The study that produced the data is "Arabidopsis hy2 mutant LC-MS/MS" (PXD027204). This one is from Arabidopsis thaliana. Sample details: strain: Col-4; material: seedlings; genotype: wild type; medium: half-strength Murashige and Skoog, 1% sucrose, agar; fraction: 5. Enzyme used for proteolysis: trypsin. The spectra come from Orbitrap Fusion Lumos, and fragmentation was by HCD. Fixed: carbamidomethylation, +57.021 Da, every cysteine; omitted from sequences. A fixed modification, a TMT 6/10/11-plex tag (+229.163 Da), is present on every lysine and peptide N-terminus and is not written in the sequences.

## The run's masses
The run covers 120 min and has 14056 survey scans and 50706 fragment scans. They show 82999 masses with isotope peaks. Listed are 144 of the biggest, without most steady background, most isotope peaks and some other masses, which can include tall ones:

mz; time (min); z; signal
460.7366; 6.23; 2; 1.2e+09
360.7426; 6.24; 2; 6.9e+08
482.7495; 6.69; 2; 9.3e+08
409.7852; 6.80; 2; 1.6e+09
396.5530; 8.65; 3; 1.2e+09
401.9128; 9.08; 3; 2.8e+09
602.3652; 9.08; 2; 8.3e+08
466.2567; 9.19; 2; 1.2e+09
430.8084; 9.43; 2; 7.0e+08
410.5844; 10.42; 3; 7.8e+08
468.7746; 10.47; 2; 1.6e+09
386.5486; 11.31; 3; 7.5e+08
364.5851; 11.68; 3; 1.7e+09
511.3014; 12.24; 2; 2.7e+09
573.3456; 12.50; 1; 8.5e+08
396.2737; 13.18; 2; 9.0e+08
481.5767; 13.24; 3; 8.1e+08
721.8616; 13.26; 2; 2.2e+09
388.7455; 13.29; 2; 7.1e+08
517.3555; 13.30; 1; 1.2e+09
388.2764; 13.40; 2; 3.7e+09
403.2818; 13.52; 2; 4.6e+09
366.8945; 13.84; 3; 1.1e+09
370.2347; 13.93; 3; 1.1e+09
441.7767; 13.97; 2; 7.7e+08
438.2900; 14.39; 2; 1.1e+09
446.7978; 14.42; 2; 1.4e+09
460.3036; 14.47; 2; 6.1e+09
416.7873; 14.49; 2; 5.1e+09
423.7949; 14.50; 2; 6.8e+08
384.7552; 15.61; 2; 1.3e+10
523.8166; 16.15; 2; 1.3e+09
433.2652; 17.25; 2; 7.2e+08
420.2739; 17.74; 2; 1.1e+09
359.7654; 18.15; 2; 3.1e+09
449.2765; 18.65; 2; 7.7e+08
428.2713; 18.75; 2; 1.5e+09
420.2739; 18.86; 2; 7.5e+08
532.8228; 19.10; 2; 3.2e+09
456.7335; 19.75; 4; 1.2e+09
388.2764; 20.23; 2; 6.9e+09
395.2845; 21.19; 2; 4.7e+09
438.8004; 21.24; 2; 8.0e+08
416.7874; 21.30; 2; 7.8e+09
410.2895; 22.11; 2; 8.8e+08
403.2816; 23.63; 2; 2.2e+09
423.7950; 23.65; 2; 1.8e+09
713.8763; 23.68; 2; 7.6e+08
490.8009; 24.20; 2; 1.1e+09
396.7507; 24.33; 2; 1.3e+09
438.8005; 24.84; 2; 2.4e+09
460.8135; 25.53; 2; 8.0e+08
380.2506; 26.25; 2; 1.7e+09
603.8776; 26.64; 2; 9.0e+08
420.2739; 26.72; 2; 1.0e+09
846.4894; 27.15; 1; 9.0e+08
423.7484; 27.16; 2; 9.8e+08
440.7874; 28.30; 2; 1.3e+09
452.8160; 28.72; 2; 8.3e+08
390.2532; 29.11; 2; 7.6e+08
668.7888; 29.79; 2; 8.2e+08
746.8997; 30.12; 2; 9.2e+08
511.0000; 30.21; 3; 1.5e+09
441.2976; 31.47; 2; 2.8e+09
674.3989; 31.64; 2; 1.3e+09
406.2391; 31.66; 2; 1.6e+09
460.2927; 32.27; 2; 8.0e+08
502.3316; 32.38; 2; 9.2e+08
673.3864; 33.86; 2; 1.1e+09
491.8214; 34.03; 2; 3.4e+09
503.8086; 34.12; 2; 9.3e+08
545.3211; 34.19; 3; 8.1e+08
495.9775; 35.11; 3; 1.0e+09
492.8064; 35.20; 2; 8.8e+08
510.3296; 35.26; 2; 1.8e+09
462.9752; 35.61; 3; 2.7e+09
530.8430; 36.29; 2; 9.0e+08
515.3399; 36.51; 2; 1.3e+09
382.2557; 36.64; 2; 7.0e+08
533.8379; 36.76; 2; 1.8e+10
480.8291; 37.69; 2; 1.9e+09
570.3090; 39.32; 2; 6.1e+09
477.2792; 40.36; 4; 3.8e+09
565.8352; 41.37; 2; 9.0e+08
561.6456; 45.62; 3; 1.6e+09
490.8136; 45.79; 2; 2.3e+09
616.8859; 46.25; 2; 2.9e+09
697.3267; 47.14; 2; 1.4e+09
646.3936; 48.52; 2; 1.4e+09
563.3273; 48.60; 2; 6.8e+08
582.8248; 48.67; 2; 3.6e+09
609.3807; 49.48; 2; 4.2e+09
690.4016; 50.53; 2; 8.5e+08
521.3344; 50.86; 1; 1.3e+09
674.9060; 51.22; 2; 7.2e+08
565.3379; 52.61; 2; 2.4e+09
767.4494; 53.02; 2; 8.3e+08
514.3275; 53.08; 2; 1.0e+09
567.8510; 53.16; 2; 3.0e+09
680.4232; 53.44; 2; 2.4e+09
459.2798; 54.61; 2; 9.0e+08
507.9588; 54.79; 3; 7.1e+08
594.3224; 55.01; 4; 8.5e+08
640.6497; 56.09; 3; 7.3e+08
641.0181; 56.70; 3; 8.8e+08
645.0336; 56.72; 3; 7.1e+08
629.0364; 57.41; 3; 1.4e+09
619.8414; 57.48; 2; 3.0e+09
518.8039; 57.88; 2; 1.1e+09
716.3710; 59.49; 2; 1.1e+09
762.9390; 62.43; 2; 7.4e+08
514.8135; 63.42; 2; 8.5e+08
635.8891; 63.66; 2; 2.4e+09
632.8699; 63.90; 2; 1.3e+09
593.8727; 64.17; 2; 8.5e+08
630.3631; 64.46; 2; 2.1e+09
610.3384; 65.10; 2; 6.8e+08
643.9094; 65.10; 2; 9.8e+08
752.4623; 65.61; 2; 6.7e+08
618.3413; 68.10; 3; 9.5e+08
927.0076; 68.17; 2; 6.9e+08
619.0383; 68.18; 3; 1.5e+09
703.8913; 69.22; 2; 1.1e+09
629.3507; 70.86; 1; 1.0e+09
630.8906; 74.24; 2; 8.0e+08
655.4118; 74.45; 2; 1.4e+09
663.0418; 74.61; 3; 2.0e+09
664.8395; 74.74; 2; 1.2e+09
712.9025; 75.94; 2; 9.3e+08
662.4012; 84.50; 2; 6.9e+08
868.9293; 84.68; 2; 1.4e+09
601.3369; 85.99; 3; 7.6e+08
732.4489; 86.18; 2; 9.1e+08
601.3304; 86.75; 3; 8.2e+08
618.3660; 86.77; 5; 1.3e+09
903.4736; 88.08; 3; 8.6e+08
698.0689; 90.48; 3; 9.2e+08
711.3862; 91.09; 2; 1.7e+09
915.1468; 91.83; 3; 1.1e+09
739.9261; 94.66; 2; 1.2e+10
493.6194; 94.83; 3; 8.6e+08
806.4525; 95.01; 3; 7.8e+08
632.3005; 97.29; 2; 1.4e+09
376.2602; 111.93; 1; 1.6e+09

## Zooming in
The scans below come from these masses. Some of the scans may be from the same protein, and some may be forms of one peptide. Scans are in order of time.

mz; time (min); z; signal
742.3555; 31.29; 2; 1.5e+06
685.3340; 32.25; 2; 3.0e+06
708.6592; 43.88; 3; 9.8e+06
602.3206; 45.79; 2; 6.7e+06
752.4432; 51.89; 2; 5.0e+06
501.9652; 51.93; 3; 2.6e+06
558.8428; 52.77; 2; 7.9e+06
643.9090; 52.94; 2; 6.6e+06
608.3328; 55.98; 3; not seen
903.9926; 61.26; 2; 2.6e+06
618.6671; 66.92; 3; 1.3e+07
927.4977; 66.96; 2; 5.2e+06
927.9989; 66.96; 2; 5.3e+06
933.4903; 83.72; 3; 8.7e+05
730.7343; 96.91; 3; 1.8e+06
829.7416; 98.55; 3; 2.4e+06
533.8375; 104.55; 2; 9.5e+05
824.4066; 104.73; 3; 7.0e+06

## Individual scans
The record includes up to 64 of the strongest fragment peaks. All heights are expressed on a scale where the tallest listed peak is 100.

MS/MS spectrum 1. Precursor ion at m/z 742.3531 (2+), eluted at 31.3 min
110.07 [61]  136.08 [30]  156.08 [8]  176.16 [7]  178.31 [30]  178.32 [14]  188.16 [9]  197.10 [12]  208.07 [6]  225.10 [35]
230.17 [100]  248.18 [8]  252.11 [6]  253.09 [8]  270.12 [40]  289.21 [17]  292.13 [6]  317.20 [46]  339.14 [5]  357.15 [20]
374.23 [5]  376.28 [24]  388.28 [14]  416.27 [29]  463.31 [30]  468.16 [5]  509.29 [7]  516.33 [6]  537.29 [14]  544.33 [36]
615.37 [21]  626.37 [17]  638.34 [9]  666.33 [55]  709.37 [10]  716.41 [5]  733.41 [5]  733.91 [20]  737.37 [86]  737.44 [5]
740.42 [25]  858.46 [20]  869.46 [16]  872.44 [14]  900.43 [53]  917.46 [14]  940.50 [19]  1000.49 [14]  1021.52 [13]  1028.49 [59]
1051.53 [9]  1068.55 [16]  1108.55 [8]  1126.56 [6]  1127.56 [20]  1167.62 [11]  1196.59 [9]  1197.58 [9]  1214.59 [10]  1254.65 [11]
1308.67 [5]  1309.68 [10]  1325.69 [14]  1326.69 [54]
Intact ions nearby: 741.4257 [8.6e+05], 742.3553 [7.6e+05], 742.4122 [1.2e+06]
Ion assignments: tag ion = 230.17, b5 = 737.37, imm H = 110.07, b7 = 1028.49, b4 = 666.33, b6 = 900.43, b1 = 317.20, y2 = 270.12, int. SH = 225.10, imm Y = 136.08, y3 = 357.15, b8 = 1127.56, a1 = 289.21, a7 = 1000.49, b3 = 537.29, a6 = 872.44, int. SH-CO = 197.10, b9 = 1214.59, a5 = 709.37, a4 = 638.34, b9-H2O = 1196.59, y2-NH3 = 253.09, a3 = 509.29, int. YQ = 292.13, y2-H2O = 252.11, b2 = 374.23, y3-H2O = 339.14
Candidate sequences:
  SGYEAYQVSHN, 99%

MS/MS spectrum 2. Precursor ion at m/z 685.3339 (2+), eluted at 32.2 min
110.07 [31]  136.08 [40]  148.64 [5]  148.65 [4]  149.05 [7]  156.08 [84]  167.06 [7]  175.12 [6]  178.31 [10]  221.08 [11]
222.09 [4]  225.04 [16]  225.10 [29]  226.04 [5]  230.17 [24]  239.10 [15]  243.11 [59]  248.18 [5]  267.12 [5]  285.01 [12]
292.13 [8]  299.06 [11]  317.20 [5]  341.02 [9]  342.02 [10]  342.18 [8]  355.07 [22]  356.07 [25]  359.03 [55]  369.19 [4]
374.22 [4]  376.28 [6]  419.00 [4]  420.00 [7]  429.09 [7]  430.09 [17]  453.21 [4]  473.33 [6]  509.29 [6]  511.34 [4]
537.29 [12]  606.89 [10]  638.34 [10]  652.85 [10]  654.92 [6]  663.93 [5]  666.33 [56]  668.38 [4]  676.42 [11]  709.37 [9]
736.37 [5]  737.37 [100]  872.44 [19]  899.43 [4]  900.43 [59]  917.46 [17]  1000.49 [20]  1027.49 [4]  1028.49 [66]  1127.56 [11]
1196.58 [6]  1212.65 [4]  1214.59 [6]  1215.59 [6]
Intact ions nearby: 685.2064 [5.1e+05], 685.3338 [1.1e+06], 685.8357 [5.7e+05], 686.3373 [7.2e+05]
Compared with scan 1, this peptide measures about 114.04 Da lighter. Shared peaks include scan 1's b2, b3, b4, b5, b6, b7, b8 and b9. Shifted by that mass: that scan's y2 to 156.08 (y1 here), y3 to 243.11 (y2 here).
Ion assignments: b5 = 737.37, y1 = 156.08, b7 = 1028.49, y2 = 243.11, b6 = 900.43, b4 = 666.33, imm Y = 136.08, imm H = 110.07, y2-H2O = 225.10, tag ion = 230.17, a7 = 1000.49, a6 = 872.44, b3 = 537.29, b8 = 1127.56, a4 = 638.34, a5 = 709.37, y3 = 342.18, int. YQ = 292.13, b9 isotope = 1215.59, a3 = 509.29, b9 = 1214.59, b9-H2O = 1196.58, b1 = 317.20, y4-NH3 = 453.21, b2 = 374.22
Candidate sequences:
  SGYEAYQVSH, 99%

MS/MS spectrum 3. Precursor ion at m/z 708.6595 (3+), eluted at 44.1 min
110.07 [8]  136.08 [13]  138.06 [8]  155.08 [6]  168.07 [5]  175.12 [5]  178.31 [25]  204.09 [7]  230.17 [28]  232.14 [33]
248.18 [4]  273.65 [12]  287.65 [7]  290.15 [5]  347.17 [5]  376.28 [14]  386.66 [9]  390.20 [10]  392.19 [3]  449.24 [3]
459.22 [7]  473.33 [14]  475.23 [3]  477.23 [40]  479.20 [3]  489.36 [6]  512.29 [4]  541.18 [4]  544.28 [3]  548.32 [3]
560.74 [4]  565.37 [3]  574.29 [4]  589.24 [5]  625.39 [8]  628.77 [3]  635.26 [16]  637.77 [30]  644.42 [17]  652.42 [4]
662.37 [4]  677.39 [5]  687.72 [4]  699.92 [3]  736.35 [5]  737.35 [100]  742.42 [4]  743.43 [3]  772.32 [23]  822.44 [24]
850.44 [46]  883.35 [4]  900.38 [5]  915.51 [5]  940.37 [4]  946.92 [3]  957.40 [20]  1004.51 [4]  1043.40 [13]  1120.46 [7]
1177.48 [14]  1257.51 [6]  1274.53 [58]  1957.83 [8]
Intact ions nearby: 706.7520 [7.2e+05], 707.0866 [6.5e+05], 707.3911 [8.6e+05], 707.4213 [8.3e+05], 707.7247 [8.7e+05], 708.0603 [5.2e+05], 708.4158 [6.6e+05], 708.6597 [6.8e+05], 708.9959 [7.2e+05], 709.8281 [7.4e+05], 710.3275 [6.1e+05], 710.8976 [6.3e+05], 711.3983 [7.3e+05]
Ion assignments: b4 = 737.35, y11 = 1274.53, b5 = 850.44, b2 = 477.23, y2 = 232.14, y11 2+ = 637.77, tag ion = 230.17, a5 = 822.44, y6 = 772.32, y8 = 957.40, y5 = 635.26, y10 = 1177.48, imm Y = 136.08, b1 = 390.20, y6 2+ = 386.66, imm H = 110.07, b2-H2O = 459.22, y9 = 1120.46, y11-NH3 = 1257.51, int. PG = 155.08, y3 = 347.17, y1 = 175.12, b11-H2O 2+ = 736.35, y10 2+ = 589.24, y7 = 900.38, b7 = 1004.51, y7-NH3 = 883.35, y8-NH3 = 940.37, y9 2+ = 560.74, b3 = 574.29, int. HCQD = 541.18, a2 = 449.24, y11-H2O 2+ = 628.77, y4 = 475.23, b14 2+ = 946.92, y8 2+ = 479.20
Candidate sequences:
  CSPYIPGYGQHCQDGR, 99%

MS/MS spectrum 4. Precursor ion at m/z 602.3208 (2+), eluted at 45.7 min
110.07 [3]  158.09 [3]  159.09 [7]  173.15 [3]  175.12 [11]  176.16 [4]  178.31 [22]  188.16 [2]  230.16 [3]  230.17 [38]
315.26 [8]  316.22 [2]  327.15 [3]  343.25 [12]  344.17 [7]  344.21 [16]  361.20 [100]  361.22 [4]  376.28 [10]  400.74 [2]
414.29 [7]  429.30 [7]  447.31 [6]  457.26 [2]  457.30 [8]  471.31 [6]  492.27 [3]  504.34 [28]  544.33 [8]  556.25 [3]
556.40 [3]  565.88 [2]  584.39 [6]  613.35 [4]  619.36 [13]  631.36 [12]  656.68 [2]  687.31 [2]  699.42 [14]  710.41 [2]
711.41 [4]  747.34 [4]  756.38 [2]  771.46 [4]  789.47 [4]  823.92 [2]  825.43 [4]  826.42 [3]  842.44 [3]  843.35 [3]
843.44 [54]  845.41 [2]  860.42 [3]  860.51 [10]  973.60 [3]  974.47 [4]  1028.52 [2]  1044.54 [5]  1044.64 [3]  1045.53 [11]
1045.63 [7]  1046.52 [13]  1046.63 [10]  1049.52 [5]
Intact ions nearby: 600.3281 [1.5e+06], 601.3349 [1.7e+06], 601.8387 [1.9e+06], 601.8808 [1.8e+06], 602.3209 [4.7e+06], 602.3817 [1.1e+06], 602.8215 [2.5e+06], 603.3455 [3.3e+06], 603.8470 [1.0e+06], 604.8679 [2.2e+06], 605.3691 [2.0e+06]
Ion assignments: y2 = 361.20, b6 = 843.44, tag ion = 230.17, b1 = 344.21, b4 = 631.36, y1 = 175.12, b2 = 457.30, b3 = 544.33, imm W = 159.09, y2-NH3 = 344.17, a2 = 429.30, b4-H2O = 613.35, y6 = 747.34, b6-H2O = 825.43, y1-NH3 = 158.09, y4-NH3 = 556.25, b6-NH3 = 826.42, y7 = 860.42, a1 = 316.22, b5-H2O = 710.41
Candidate sequences:
  NISSPDWR, 99%

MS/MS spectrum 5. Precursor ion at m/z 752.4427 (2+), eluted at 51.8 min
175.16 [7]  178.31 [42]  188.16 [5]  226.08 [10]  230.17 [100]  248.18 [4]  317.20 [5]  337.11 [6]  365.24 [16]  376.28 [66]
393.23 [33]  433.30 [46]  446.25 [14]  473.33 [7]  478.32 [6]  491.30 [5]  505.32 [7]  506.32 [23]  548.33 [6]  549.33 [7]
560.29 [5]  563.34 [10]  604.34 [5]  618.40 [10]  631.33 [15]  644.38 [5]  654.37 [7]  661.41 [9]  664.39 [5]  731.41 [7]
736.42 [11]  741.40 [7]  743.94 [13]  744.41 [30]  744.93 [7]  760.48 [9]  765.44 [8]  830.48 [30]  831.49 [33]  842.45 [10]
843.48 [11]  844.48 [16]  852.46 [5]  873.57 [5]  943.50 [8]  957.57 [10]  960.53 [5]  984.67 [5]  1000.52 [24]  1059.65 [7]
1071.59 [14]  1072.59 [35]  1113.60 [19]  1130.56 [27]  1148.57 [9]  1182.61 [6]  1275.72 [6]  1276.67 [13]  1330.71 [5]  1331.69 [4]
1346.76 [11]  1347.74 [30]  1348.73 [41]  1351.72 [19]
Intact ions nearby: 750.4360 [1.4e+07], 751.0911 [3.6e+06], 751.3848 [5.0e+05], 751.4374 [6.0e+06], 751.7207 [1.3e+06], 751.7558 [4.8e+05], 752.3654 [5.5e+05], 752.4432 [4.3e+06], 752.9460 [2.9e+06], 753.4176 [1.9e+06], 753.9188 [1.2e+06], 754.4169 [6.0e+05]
Ion assignments: tag ion = 230.17, y1 = 376.28, y2 = 433.30, b6 = 744.41, b5 = 631.33, b9 = 1071.59, b2 = 446.25, b7 = 843.48, y4 = 661.41, y5 = 760.48, y3 = 548.33, b4 = 560.29, b1 = 317.20, y6 = 873.57, y4-NH3 = 644.38
Candidate sequences:
  SEGGAIVIDGK, 99%
Another precursor seems to contribute: YLGTTSYDK, 2+, precursor 753.42. Ions: y2 = 491.30, b2 = 506.32, b3 = 563.34, y3 = 654.37, b4 = 664.39, y4 = 741.40, b5 = 765.44, y5 = 842.45, b6 = 852.46, y6 = 943.50, y7 = 1000.52, y8 = 1113.60, b8 = 1130.56

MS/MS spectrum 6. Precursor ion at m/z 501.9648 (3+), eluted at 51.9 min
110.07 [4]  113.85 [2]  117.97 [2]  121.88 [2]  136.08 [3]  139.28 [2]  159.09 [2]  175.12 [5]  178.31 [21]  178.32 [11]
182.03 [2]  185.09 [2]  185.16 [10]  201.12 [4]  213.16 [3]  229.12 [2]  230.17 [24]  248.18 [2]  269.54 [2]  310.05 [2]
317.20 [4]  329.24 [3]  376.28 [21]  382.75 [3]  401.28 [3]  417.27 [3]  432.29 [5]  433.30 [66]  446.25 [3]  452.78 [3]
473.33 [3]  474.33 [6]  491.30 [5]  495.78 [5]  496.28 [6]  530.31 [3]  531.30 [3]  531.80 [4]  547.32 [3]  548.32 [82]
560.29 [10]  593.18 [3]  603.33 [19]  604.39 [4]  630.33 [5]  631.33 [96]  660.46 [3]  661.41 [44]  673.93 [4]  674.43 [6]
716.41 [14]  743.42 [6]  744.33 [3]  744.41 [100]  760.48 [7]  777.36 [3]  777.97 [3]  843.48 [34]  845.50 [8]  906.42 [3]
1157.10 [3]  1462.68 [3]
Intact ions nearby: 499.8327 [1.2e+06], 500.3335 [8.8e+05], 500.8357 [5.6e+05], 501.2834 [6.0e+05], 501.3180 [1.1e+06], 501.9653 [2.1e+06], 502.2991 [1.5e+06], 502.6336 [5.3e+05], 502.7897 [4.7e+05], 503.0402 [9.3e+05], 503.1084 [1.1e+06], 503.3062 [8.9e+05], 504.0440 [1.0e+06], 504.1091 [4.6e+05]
The same neutral mass as scan 5, in a different charge state and at about the same time. Shared peaks include scan 5's b5, b6, b7, y1, y2, y3, y4 and y5.
Ion assignments: b6 = 744.41, b5 = 631.33, y3 = 548.32, y2 = 433.30, y4 = 661.41, b7 = 843.48, tag ion = 230.17, y1 = 376.28, a5 = 603.33, a6 = 716.41, b4 = 560.29, int. IV-CO = 185.16, y5 = 760.48, precursor-NH3 3+ = 496.28, b1 = 317.20, int. ID-CO = 201.12, b2 = 446.25, y3-H2O = 530.31, int. IV = 213.16, y3-NH3 = 531.30, int. ID = 229.12
Candidate sequences:
  SEGGAIVIDGK, 99%

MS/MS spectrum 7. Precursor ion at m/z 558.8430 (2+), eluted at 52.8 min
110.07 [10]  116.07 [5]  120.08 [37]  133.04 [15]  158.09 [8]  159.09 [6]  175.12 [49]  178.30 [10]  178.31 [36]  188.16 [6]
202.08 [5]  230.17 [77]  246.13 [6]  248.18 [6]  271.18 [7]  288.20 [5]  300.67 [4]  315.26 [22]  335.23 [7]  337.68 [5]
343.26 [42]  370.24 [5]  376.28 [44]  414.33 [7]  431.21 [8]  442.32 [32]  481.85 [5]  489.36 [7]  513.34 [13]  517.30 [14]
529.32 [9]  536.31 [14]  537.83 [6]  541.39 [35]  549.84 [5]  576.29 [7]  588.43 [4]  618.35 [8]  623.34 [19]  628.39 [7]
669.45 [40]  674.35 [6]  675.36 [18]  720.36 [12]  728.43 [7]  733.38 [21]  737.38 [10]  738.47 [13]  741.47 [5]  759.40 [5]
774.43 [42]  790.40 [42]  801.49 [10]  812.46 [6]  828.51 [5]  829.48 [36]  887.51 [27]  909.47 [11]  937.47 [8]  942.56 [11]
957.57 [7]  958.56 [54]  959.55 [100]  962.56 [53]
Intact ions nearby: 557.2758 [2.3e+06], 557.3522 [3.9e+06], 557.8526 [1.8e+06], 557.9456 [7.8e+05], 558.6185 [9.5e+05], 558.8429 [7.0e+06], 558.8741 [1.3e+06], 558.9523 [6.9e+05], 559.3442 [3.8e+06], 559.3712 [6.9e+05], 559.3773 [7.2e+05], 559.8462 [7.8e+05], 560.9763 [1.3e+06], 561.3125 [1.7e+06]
Ion assignments: tag ion = 230.17, y1 = 175.12, b1 = 343.26, y6 = 774.43, b4 = 669.45, b5 = 829.48, b3 = 541.39, b2 = 442.32, a1 = 315.26, y5 = 675.36, imm C(cam) = 133.04, b6 = 942.56, a5 = 801.49, y3-NH3 = 431.21, y1-NH3 = 158.09, y2-NH3 = 271.18, y4 = 576.29, a2 = 414.33, b5-NH3 = 812.46, y2 = 288.20, precursor-H2O 2+ = 549.84
Candidate sequences:
  LVVQCLR, 99%

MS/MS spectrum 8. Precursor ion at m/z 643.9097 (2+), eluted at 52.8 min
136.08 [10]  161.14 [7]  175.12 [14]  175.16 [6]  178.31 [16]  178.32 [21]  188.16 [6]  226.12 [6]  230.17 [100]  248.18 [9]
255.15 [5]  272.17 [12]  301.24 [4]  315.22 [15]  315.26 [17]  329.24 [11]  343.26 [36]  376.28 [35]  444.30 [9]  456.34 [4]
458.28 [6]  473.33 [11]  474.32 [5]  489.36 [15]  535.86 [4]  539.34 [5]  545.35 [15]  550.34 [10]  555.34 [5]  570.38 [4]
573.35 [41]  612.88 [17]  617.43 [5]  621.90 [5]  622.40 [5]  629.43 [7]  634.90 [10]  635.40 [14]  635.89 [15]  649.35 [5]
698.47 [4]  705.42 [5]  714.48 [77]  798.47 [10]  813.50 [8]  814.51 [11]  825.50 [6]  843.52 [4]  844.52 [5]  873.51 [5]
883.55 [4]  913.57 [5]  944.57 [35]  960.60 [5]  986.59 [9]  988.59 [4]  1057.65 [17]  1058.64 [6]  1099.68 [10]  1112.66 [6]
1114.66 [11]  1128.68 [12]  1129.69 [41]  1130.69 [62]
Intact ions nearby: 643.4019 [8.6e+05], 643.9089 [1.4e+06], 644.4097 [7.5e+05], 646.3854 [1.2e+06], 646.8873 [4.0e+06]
Ion assignments: tag ion = 230.17, y4 = 714.48, b3 = 573.35, b1 = 343.26, y6 = 944.57, y1 = 376.28, a1 = 315.26, a3 = 545.35, y2 = 489.36, precursor-NH3 2+ isotope = 635.89, precursor-NH3 2+ = 635.40, b5 = 798.47, b2 = 444.30, b3-H2O = 555.34, y3 = 617.43, y5 = 843.52
Candidate sequences:
  LTEPQLK, 99%

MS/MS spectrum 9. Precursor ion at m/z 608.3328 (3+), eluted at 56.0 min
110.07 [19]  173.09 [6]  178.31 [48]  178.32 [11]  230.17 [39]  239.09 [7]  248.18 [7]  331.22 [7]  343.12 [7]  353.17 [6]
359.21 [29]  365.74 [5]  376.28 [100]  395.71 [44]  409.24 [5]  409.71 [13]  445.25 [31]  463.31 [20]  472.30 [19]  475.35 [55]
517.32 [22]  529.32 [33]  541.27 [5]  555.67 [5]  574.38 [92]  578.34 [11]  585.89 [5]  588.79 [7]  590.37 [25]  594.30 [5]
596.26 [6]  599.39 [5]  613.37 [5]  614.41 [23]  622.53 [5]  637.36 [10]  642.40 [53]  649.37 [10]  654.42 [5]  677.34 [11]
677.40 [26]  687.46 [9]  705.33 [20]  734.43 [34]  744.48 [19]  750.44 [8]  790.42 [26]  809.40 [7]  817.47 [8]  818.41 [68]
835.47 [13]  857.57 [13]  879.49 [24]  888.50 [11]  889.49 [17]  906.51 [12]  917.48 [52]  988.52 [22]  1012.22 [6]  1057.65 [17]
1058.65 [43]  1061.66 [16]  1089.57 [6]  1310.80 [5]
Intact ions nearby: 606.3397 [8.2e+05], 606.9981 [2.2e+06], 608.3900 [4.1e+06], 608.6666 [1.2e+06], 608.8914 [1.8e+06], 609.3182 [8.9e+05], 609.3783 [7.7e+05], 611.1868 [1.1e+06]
Ion assignments: no ion series assigned
Candidate sequences: not identified
A peptide near this m/z would explain some peaks: ELGIPTK, 2+, precursor 608.39. Ions: y1 = 376.28, b2 = 472.30, b3 = 529.32, y3 = 574.38, b4 = 642.40, y4 = 687.46, y5 = 744.48, y6 = 857.57

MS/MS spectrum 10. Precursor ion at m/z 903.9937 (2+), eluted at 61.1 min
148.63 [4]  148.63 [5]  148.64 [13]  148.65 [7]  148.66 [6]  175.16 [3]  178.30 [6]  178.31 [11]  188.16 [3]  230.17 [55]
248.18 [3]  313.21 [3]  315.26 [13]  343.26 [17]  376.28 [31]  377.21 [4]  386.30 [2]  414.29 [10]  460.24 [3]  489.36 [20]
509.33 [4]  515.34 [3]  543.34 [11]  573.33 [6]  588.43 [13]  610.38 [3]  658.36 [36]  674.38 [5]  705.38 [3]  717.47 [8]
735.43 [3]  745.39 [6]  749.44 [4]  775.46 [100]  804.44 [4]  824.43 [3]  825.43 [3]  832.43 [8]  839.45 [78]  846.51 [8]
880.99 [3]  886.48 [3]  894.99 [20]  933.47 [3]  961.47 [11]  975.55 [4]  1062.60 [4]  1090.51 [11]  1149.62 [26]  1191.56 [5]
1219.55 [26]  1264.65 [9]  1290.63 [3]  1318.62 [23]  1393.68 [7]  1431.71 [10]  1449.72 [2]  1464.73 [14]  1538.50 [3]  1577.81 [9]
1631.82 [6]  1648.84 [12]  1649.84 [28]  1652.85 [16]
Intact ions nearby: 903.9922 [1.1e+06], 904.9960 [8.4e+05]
Ion assignments: tag ion = 230.17, b4 = 658.36, y1 = 376.28, b9 = 1219.55, y8 = 1149.62, b10 = 1318.62, precursor-H2O 2+ = 894.99, y2 = 489.36, b1 = 343.26, y11 = 1464.73, y3 = 588.43, a1 = 315.26, b7 = 961.47, b3 = 543.34, b8 = 1090.51, b2 = 414.29, b11 = 1431.71, y9 = 1264.65, y4 = 717.47, b6 = 832.43, y5 = 846.51, y10 = 1393.68, b5 = 745.39, a9 = 1191.56, y7 = 1062.60, a7 = 933.47, a10 = 1290.63, a3 = 515.34, a2 = 386.30
Candidate sequences:
  LAEDSSEEEVLK, 99%

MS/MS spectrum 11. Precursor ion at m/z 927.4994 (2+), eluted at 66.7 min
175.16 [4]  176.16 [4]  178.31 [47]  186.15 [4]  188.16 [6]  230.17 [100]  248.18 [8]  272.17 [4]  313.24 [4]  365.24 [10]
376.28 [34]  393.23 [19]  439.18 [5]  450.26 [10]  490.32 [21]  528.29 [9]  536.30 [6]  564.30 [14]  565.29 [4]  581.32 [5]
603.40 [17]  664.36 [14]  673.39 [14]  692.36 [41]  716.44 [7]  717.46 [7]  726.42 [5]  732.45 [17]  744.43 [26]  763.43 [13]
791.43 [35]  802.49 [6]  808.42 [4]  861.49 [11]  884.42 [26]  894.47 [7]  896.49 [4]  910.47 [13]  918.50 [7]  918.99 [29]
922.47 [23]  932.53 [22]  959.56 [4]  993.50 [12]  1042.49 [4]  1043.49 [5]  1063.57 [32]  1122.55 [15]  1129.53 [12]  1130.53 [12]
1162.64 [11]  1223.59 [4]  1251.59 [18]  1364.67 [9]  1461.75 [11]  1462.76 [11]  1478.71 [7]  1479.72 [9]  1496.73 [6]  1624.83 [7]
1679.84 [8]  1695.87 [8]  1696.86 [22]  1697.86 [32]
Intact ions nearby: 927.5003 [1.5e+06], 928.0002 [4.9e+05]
Ion assignments: tag ion = 230.17, b4 = 692.36, b5 = 791.43, y1 = 376.28, y7 = 1063.57, precursor-NH3 2+ = 918.99, b6 = 922.47, y6 = 932.53, y2 = 490.32, b1 = 393.23, b9 = 1251.59, y3 = 603.40, y4 = 732.45, b8 = 1122.55, a4 = 664.36, b3 = 564.30, a5 = 763.43, b7 = 993.50, y11 isotope = 1462.76, y11 = 1461.75, y5 = 861.49, y8 = 1162.64, b2 = 450.26, a1 = 365.24, b10 = 1364.67, b11 isotope = 1479.72, precursor-H2O 2+ = 918.50, b11 = 1478.71, a6 = 894.47, a3 = 536.30, a9 = 1223.59
Candidate sequences:
  YGNQVMAEELNK, 99%

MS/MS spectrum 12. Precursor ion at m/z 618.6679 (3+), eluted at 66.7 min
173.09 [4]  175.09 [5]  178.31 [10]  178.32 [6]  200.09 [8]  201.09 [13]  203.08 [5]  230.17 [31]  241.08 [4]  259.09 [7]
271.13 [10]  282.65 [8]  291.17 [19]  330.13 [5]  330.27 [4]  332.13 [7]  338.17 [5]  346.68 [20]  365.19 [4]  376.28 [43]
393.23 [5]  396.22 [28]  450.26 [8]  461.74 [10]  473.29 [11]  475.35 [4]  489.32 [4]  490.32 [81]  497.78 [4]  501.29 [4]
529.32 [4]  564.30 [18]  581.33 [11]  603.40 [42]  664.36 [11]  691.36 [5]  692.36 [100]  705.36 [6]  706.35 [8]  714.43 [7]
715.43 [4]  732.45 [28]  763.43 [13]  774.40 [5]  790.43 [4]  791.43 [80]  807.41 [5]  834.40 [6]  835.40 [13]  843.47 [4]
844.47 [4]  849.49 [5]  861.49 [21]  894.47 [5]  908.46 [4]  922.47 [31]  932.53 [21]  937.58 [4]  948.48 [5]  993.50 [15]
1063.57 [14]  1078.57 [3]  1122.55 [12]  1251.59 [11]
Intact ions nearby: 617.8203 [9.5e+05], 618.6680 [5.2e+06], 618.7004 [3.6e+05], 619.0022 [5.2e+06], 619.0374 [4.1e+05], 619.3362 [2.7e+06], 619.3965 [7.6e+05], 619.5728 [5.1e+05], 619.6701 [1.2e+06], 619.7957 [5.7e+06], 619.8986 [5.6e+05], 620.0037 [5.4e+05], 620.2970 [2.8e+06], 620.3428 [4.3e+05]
The same neutral mass as scan 11, in a different charge state and at about the same time. The peaks in common include scan 11's b9, y1, y2, y3, y4, y5, y6 and y7.
Ion assignments: b4 = 692.36, y2 = 490.32, b5 = 791.43, y1 = 376.28, y3 = 603.40, tag ion = 230.17, b6 = 922.47, y4 = 732.45, y6 = 932.53, y5 = 861.49, b3 = 564.30, b7 = 993.50, y7 = 1063.57, int. AE = 201.09, a5 = 763.43, b8 = 1122.55, y2-NH3 = 473.29, a4 = 664.36, b9 = 1251.59, b2 = 450.26, int. MAE = 332.13, int. EE = 259.09, y4-H2O = 714.43, b1 = 393.23, b5-NH3 = 774.40, a6 = 894.47, int. MA = 203.08, int. AEE = 330.13, int. MA-CO = 175.09, y5-H2O isotope = 844.47, int. EE-H2O = 241.08, y5-H2O = 843.47, int. AE-CO = 173.09
Candidate sequences:
  YGNQVMAEELNK, 99%

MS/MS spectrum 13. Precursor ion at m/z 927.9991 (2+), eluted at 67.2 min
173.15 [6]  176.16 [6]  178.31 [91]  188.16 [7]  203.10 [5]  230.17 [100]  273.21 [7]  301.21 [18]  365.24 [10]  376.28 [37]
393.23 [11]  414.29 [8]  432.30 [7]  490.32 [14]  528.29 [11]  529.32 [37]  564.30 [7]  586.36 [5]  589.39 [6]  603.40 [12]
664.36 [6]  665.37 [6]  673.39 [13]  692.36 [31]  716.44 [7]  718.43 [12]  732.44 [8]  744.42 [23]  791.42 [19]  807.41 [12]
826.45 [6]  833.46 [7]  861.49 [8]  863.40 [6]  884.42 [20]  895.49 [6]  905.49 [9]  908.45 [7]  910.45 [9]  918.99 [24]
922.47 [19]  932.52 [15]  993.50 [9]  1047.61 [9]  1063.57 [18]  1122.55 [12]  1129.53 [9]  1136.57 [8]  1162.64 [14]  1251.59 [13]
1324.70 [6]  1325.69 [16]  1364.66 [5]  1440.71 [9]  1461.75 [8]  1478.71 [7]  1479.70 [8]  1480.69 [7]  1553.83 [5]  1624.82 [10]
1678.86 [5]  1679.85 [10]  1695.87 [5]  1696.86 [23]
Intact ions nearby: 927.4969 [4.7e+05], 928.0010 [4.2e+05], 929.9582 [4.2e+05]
Ion assignments: tag ion = 230.17, y1 = 376.28, b4 = 692.36, precursor-NH3 2+ = 918.99, b5 = 791.42, b6 = 922.47, y7 = 1063.57, y6 = 932.52, y2 = 490.32, y8 = 1162.64, b9 = 1251.59, y3 = 603.40, b8 = 1122.55, b1 = 393.23, a1 = 365.24, b7 = 993.50, y5 = 861.49, y4 = 732.44, y11 = 1461.75, b11 isotope = 1479.70, b3 = 564.30, b11 = 1478.71, a4 isotope = 665.37, a4 = 664.36, b10 = 1364.66
Candidate sequences:
  YGNQVMAEELNK with an M+1 precursor, 99%

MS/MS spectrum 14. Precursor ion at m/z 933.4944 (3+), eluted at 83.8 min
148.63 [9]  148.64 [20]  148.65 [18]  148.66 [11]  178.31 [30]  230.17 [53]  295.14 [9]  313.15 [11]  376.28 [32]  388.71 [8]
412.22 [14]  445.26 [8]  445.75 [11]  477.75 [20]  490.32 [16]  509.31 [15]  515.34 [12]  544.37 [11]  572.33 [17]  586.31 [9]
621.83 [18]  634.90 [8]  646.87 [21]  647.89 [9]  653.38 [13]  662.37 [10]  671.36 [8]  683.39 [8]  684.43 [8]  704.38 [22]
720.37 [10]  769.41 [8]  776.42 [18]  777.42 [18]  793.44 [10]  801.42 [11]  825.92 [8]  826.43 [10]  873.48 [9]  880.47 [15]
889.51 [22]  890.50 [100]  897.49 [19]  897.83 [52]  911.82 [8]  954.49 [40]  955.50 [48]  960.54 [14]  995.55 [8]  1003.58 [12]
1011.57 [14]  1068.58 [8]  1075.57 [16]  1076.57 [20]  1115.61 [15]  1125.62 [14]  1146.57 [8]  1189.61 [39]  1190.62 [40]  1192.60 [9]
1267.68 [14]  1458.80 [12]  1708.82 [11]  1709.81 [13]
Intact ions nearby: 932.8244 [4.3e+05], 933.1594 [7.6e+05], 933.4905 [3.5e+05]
Ion assignments: no ion series assigned
Candidate sequences: none found

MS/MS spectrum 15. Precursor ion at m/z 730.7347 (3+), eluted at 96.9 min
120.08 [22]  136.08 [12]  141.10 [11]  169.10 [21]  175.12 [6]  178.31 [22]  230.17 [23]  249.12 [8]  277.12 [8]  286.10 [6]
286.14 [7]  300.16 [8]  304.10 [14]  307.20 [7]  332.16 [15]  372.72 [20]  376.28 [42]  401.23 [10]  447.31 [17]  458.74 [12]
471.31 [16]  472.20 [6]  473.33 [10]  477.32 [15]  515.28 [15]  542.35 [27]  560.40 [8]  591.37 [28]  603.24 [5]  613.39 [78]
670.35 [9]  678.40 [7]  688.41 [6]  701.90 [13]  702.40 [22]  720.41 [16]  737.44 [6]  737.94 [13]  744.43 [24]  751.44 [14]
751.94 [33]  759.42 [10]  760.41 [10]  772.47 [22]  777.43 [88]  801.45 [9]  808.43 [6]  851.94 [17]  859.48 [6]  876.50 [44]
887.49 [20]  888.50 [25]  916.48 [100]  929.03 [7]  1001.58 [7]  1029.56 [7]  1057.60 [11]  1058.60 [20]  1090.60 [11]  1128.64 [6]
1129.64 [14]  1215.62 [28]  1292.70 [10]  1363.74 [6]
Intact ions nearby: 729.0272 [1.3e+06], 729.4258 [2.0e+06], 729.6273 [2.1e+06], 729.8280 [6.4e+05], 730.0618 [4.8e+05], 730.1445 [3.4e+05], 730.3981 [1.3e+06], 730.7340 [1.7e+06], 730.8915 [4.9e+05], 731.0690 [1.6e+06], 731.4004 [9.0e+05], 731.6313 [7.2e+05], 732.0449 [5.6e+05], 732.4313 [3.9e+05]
Ion assignments: b8 = 916.48, y5 = 777.43, b5 = 613.39, y6 = 876.50, y1 = 376.28, y3 = 591.37, b11 = 1215.62, b4 = 542.35, b6 = 744.43, tag ion = 230.17, y4-H2O = 702.40, y4 = 720.41, b3 = 471.31, y2 = 477.32, int. MGD = 304.10, y8 = 1090.60, y5-NH3 = 760.41, y5-H2O = 759.42, b7 = 801.45, int. DLA = 300.16, int. GDL = 286.14, b9 = 1029.56, y6-NH3 = 859.48
Candidate sequences:
  AAVAAMGDLADVVGENTK, 99%

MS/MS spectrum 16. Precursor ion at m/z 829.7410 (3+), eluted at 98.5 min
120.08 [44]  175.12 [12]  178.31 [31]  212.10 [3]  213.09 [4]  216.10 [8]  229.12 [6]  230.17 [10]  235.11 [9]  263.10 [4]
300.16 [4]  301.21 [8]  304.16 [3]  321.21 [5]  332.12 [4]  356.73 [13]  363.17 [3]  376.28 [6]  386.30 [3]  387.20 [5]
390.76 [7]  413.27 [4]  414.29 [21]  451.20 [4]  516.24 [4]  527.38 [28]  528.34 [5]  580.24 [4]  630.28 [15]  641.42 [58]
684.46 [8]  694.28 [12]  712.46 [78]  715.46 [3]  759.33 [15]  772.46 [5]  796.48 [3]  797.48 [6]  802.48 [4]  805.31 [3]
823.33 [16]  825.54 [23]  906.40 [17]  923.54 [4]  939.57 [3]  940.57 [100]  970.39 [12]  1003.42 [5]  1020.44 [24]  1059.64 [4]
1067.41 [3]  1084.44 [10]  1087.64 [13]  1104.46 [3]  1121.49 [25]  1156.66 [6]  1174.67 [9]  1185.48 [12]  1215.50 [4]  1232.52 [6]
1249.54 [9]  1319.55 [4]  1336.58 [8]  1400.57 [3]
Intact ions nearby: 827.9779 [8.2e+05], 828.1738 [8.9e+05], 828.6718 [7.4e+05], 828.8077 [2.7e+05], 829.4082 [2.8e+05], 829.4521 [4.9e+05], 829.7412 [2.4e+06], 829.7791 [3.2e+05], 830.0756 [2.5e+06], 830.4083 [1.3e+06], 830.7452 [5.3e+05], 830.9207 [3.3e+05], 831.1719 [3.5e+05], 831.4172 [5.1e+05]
Ion assignments: b7 = 940.57, b5 = 712.46, b4 = 641.42, imm F = 120.08, b3 = 527.38, y9-CH4SO = 1121.49, y8-CH4SO = 1020.44, b6 = 825.54, b2 = 414.29, y7-CH4SO = 906.40, y6 = 823.33, y6-CH4SO = 759.33, y5-CH4SO = 630.28, b8 = 1087.64, y5 = 694.28, y7 = 970.39, y1 = 175.12, y9 = 1185.48, y8 = 1084.44, tag ion = 230.17, y10-CH4SO = 1249.54, int. FS = 235.11, b9 = 1174.67, b1 = 301.21, int. SQ = 216.10, y11-CH4SO = 1336.58, a5 = 684.46, int. LD = 229.12, b9-H2O = 1156.66, y3-CH4SO = 387.20, int. ALD = 300.16, y4 = 580.24, a8 = 1059.64, int. DF = 263.10, b7-NH3 = 923.54, y3 = 451.20, y4-CH4SO = 516.24, y6-H2O = 805.31, y2 = 304.16, y8-NH3 = 1067.41, y11 = 1400.57, int. FSQ = 363.17, a2 = 386.30
Candidate sequences:
  ALLNALDFSQTNFENEM[Oxidation]ER, 99%

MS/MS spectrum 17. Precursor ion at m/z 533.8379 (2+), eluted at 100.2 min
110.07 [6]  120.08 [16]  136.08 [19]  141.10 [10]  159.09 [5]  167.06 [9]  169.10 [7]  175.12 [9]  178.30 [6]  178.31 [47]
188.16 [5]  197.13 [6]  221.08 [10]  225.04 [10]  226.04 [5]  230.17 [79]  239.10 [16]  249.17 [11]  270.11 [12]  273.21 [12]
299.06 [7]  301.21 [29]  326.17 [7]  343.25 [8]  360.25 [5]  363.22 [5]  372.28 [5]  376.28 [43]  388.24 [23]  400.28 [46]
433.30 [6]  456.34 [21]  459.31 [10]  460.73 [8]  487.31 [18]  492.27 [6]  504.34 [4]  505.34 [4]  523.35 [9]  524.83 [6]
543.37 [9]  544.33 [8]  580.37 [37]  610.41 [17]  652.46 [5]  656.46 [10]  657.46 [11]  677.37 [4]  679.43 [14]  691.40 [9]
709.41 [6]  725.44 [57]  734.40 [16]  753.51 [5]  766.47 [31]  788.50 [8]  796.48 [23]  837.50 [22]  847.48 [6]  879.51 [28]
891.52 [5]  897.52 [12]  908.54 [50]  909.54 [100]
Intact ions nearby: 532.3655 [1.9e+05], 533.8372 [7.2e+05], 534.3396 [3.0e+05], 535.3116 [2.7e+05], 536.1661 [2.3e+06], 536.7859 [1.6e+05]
Ion assignments: no ion series assigned
Candidate sequences: not identified

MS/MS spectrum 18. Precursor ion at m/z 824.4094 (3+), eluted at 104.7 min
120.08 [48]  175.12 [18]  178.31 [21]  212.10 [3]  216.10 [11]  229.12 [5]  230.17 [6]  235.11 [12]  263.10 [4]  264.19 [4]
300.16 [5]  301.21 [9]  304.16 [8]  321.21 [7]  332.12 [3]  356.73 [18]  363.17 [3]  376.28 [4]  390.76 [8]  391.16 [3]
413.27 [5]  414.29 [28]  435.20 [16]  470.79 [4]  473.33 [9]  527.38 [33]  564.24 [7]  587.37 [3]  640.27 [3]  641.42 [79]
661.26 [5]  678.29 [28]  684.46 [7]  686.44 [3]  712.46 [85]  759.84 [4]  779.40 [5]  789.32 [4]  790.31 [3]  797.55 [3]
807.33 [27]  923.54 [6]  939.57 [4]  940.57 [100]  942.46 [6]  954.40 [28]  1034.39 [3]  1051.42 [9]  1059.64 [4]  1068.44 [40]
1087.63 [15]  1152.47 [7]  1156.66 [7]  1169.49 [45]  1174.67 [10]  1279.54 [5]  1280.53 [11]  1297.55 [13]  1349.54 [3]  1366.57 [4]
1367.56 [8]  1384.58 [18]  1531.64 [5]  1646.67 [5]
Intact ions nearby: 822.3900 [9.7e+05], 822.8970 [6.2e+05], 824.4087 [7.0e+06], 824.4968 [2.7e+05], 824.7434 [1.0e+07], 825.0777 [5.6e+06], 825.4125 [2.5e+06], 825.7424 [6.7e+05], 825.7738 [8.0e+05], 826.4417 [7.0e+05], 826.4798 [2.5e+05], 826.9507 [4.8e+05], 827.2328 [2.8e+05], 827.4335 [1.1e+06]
Compared with scan 16, this peptide measures about 15.99 Da lighter. Recurring here: scan 16's b3, b4, b5, b7, b8, b9, y1 and y2. Moved by the same mass: that scan's y3 to 435.20, y4 to 564.24, y5 to 678.29, y6 to 807.33, y7 to 954.40.
Ion assignments: b7 = 940.57, b5 = 712.46, b4 = 641.42, imm F = 120.08, y9 = 1169.49, y8 = 1068.44, b3 = 527.38, y7 = 954.40, b2 = 414.29, y5 = 678.29, y6 = 807.33, y1 = 175.12, y11 = 1384.58, y3 = 435.20, b8 = 1087.63, y10 = 1297.55, int. FS = 235.11, int. SQ = 216.10, y10-NH3 = 1280.53, b9 = 1174.67, y8-NH3 = 1051.42, b1 = 301.21, y2 = 304.16, y11-NH3 = 1367.56, a5 = 684.46, y9-NH3 = 1152.47, b9-H2O = 1156.66, y4 = 564.24, b7-NH3 = 923.54, tag ion = 230.17, int. ALD = 300.16, y13 = 1646.67, int. LD = 229.12, y5-NH3 = 661.26, y10-H2O = 1279.54, y12 = 1531.64, y11-H2O = 1366.57, y6-H2O = 789.32, int. DF = 263.10, a8 = 1059.64, y10-H2O 2+ = 640.27, int. FSQ = 363.17, int. NFE = 391.16
Candidate sequences:
  ALLNALDFSQTNFENEMER, 99%
Another precursor seems to contribute: DGVFMYFEDNAGVIVNPK, 3+, precursor 825.10. Ions: y1 = 376.28, y2 = 473.33, y3 = 587.37, y4 = 686.44, b5 = 779.40, b6 = 942.46

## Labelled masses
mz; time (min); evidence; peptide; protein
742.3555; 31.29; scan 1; SGYEAYQVSHN; BGLU18
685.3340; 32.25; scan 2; SGYEAYQVSH; BGLU18
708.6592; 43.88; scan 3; CSPYIPGYGQHCQDGR; BGLU18
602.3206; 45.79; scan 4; NISSPDWR; Importin N-terminal domain-containing protein (A0A178VBV4)
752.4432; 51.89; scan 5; SEGGAIVIDGK; FOLD4
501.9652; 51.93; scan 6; SEGGAIVIDGK; FOLD4
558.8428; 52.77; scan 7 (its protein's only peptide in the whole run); LVVQCLR; HSP70-8 (rests on one peptide)
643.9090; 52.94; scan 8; LTEPQLK; GATA
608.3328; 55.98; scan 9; no label; -
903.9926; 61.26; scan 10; LAEDSSEEEVLK; FOLD4
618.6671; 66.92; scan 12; YGNQVMAEELNK; GATA
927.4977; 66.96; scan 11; YGNQVMAEELNK; GATA
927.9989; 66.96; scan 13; YGNQVMAEELNK with an M+1 precursor; GATA
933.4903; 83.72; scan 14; no label; -
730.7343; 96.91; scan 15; AAVAAMGDLADVVGENTK; Importin N-terminal domain-containing protein (A0A178VBV4)
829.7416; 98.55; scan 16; ALLNALDFSQTNFENEM[Oxidation]ER; Importin N-terminal domain-containing protein (A0A178VBV4)
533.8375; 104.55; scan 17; no label; -
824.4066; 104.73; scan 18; ALLNALDFSQTNFENEMER; Importin N-terminal domain-containing protein (A0A178VBV4)

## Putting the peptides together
- Scans 1, 2 and 3: 3 peptides of Beta-D-glucopyranosyl abscisate beta-glucosidase (BGLU18, Q9SE50). These scans cover residues 226-252 of its 528 residues.
- Scans 4, 15, 16 and 18: 3 peptides of Importin N-terminal domain-containing protein (AXX17_At3g08530, A0A178VBV4). These scans cover residues 201-219, 376-383 and 814-831 of its 873 residues.
- Scans 5, 6 and 10: 2 peptides of Bifunctional protein FolD 4, chloroplastic (FOLD4, O65271). These scans cover residues 65-75 and 136-147 of its 360 residues.
- Scans 8, 11, 12 and 13: 2 peptides of Glutamyl-tRNA(Gln) amidotransferase subunit A, chloroplastic/mitochondrial (GATA, Q9LI77). These scans cover residues 73-79 and 373-384 of its 537 residues.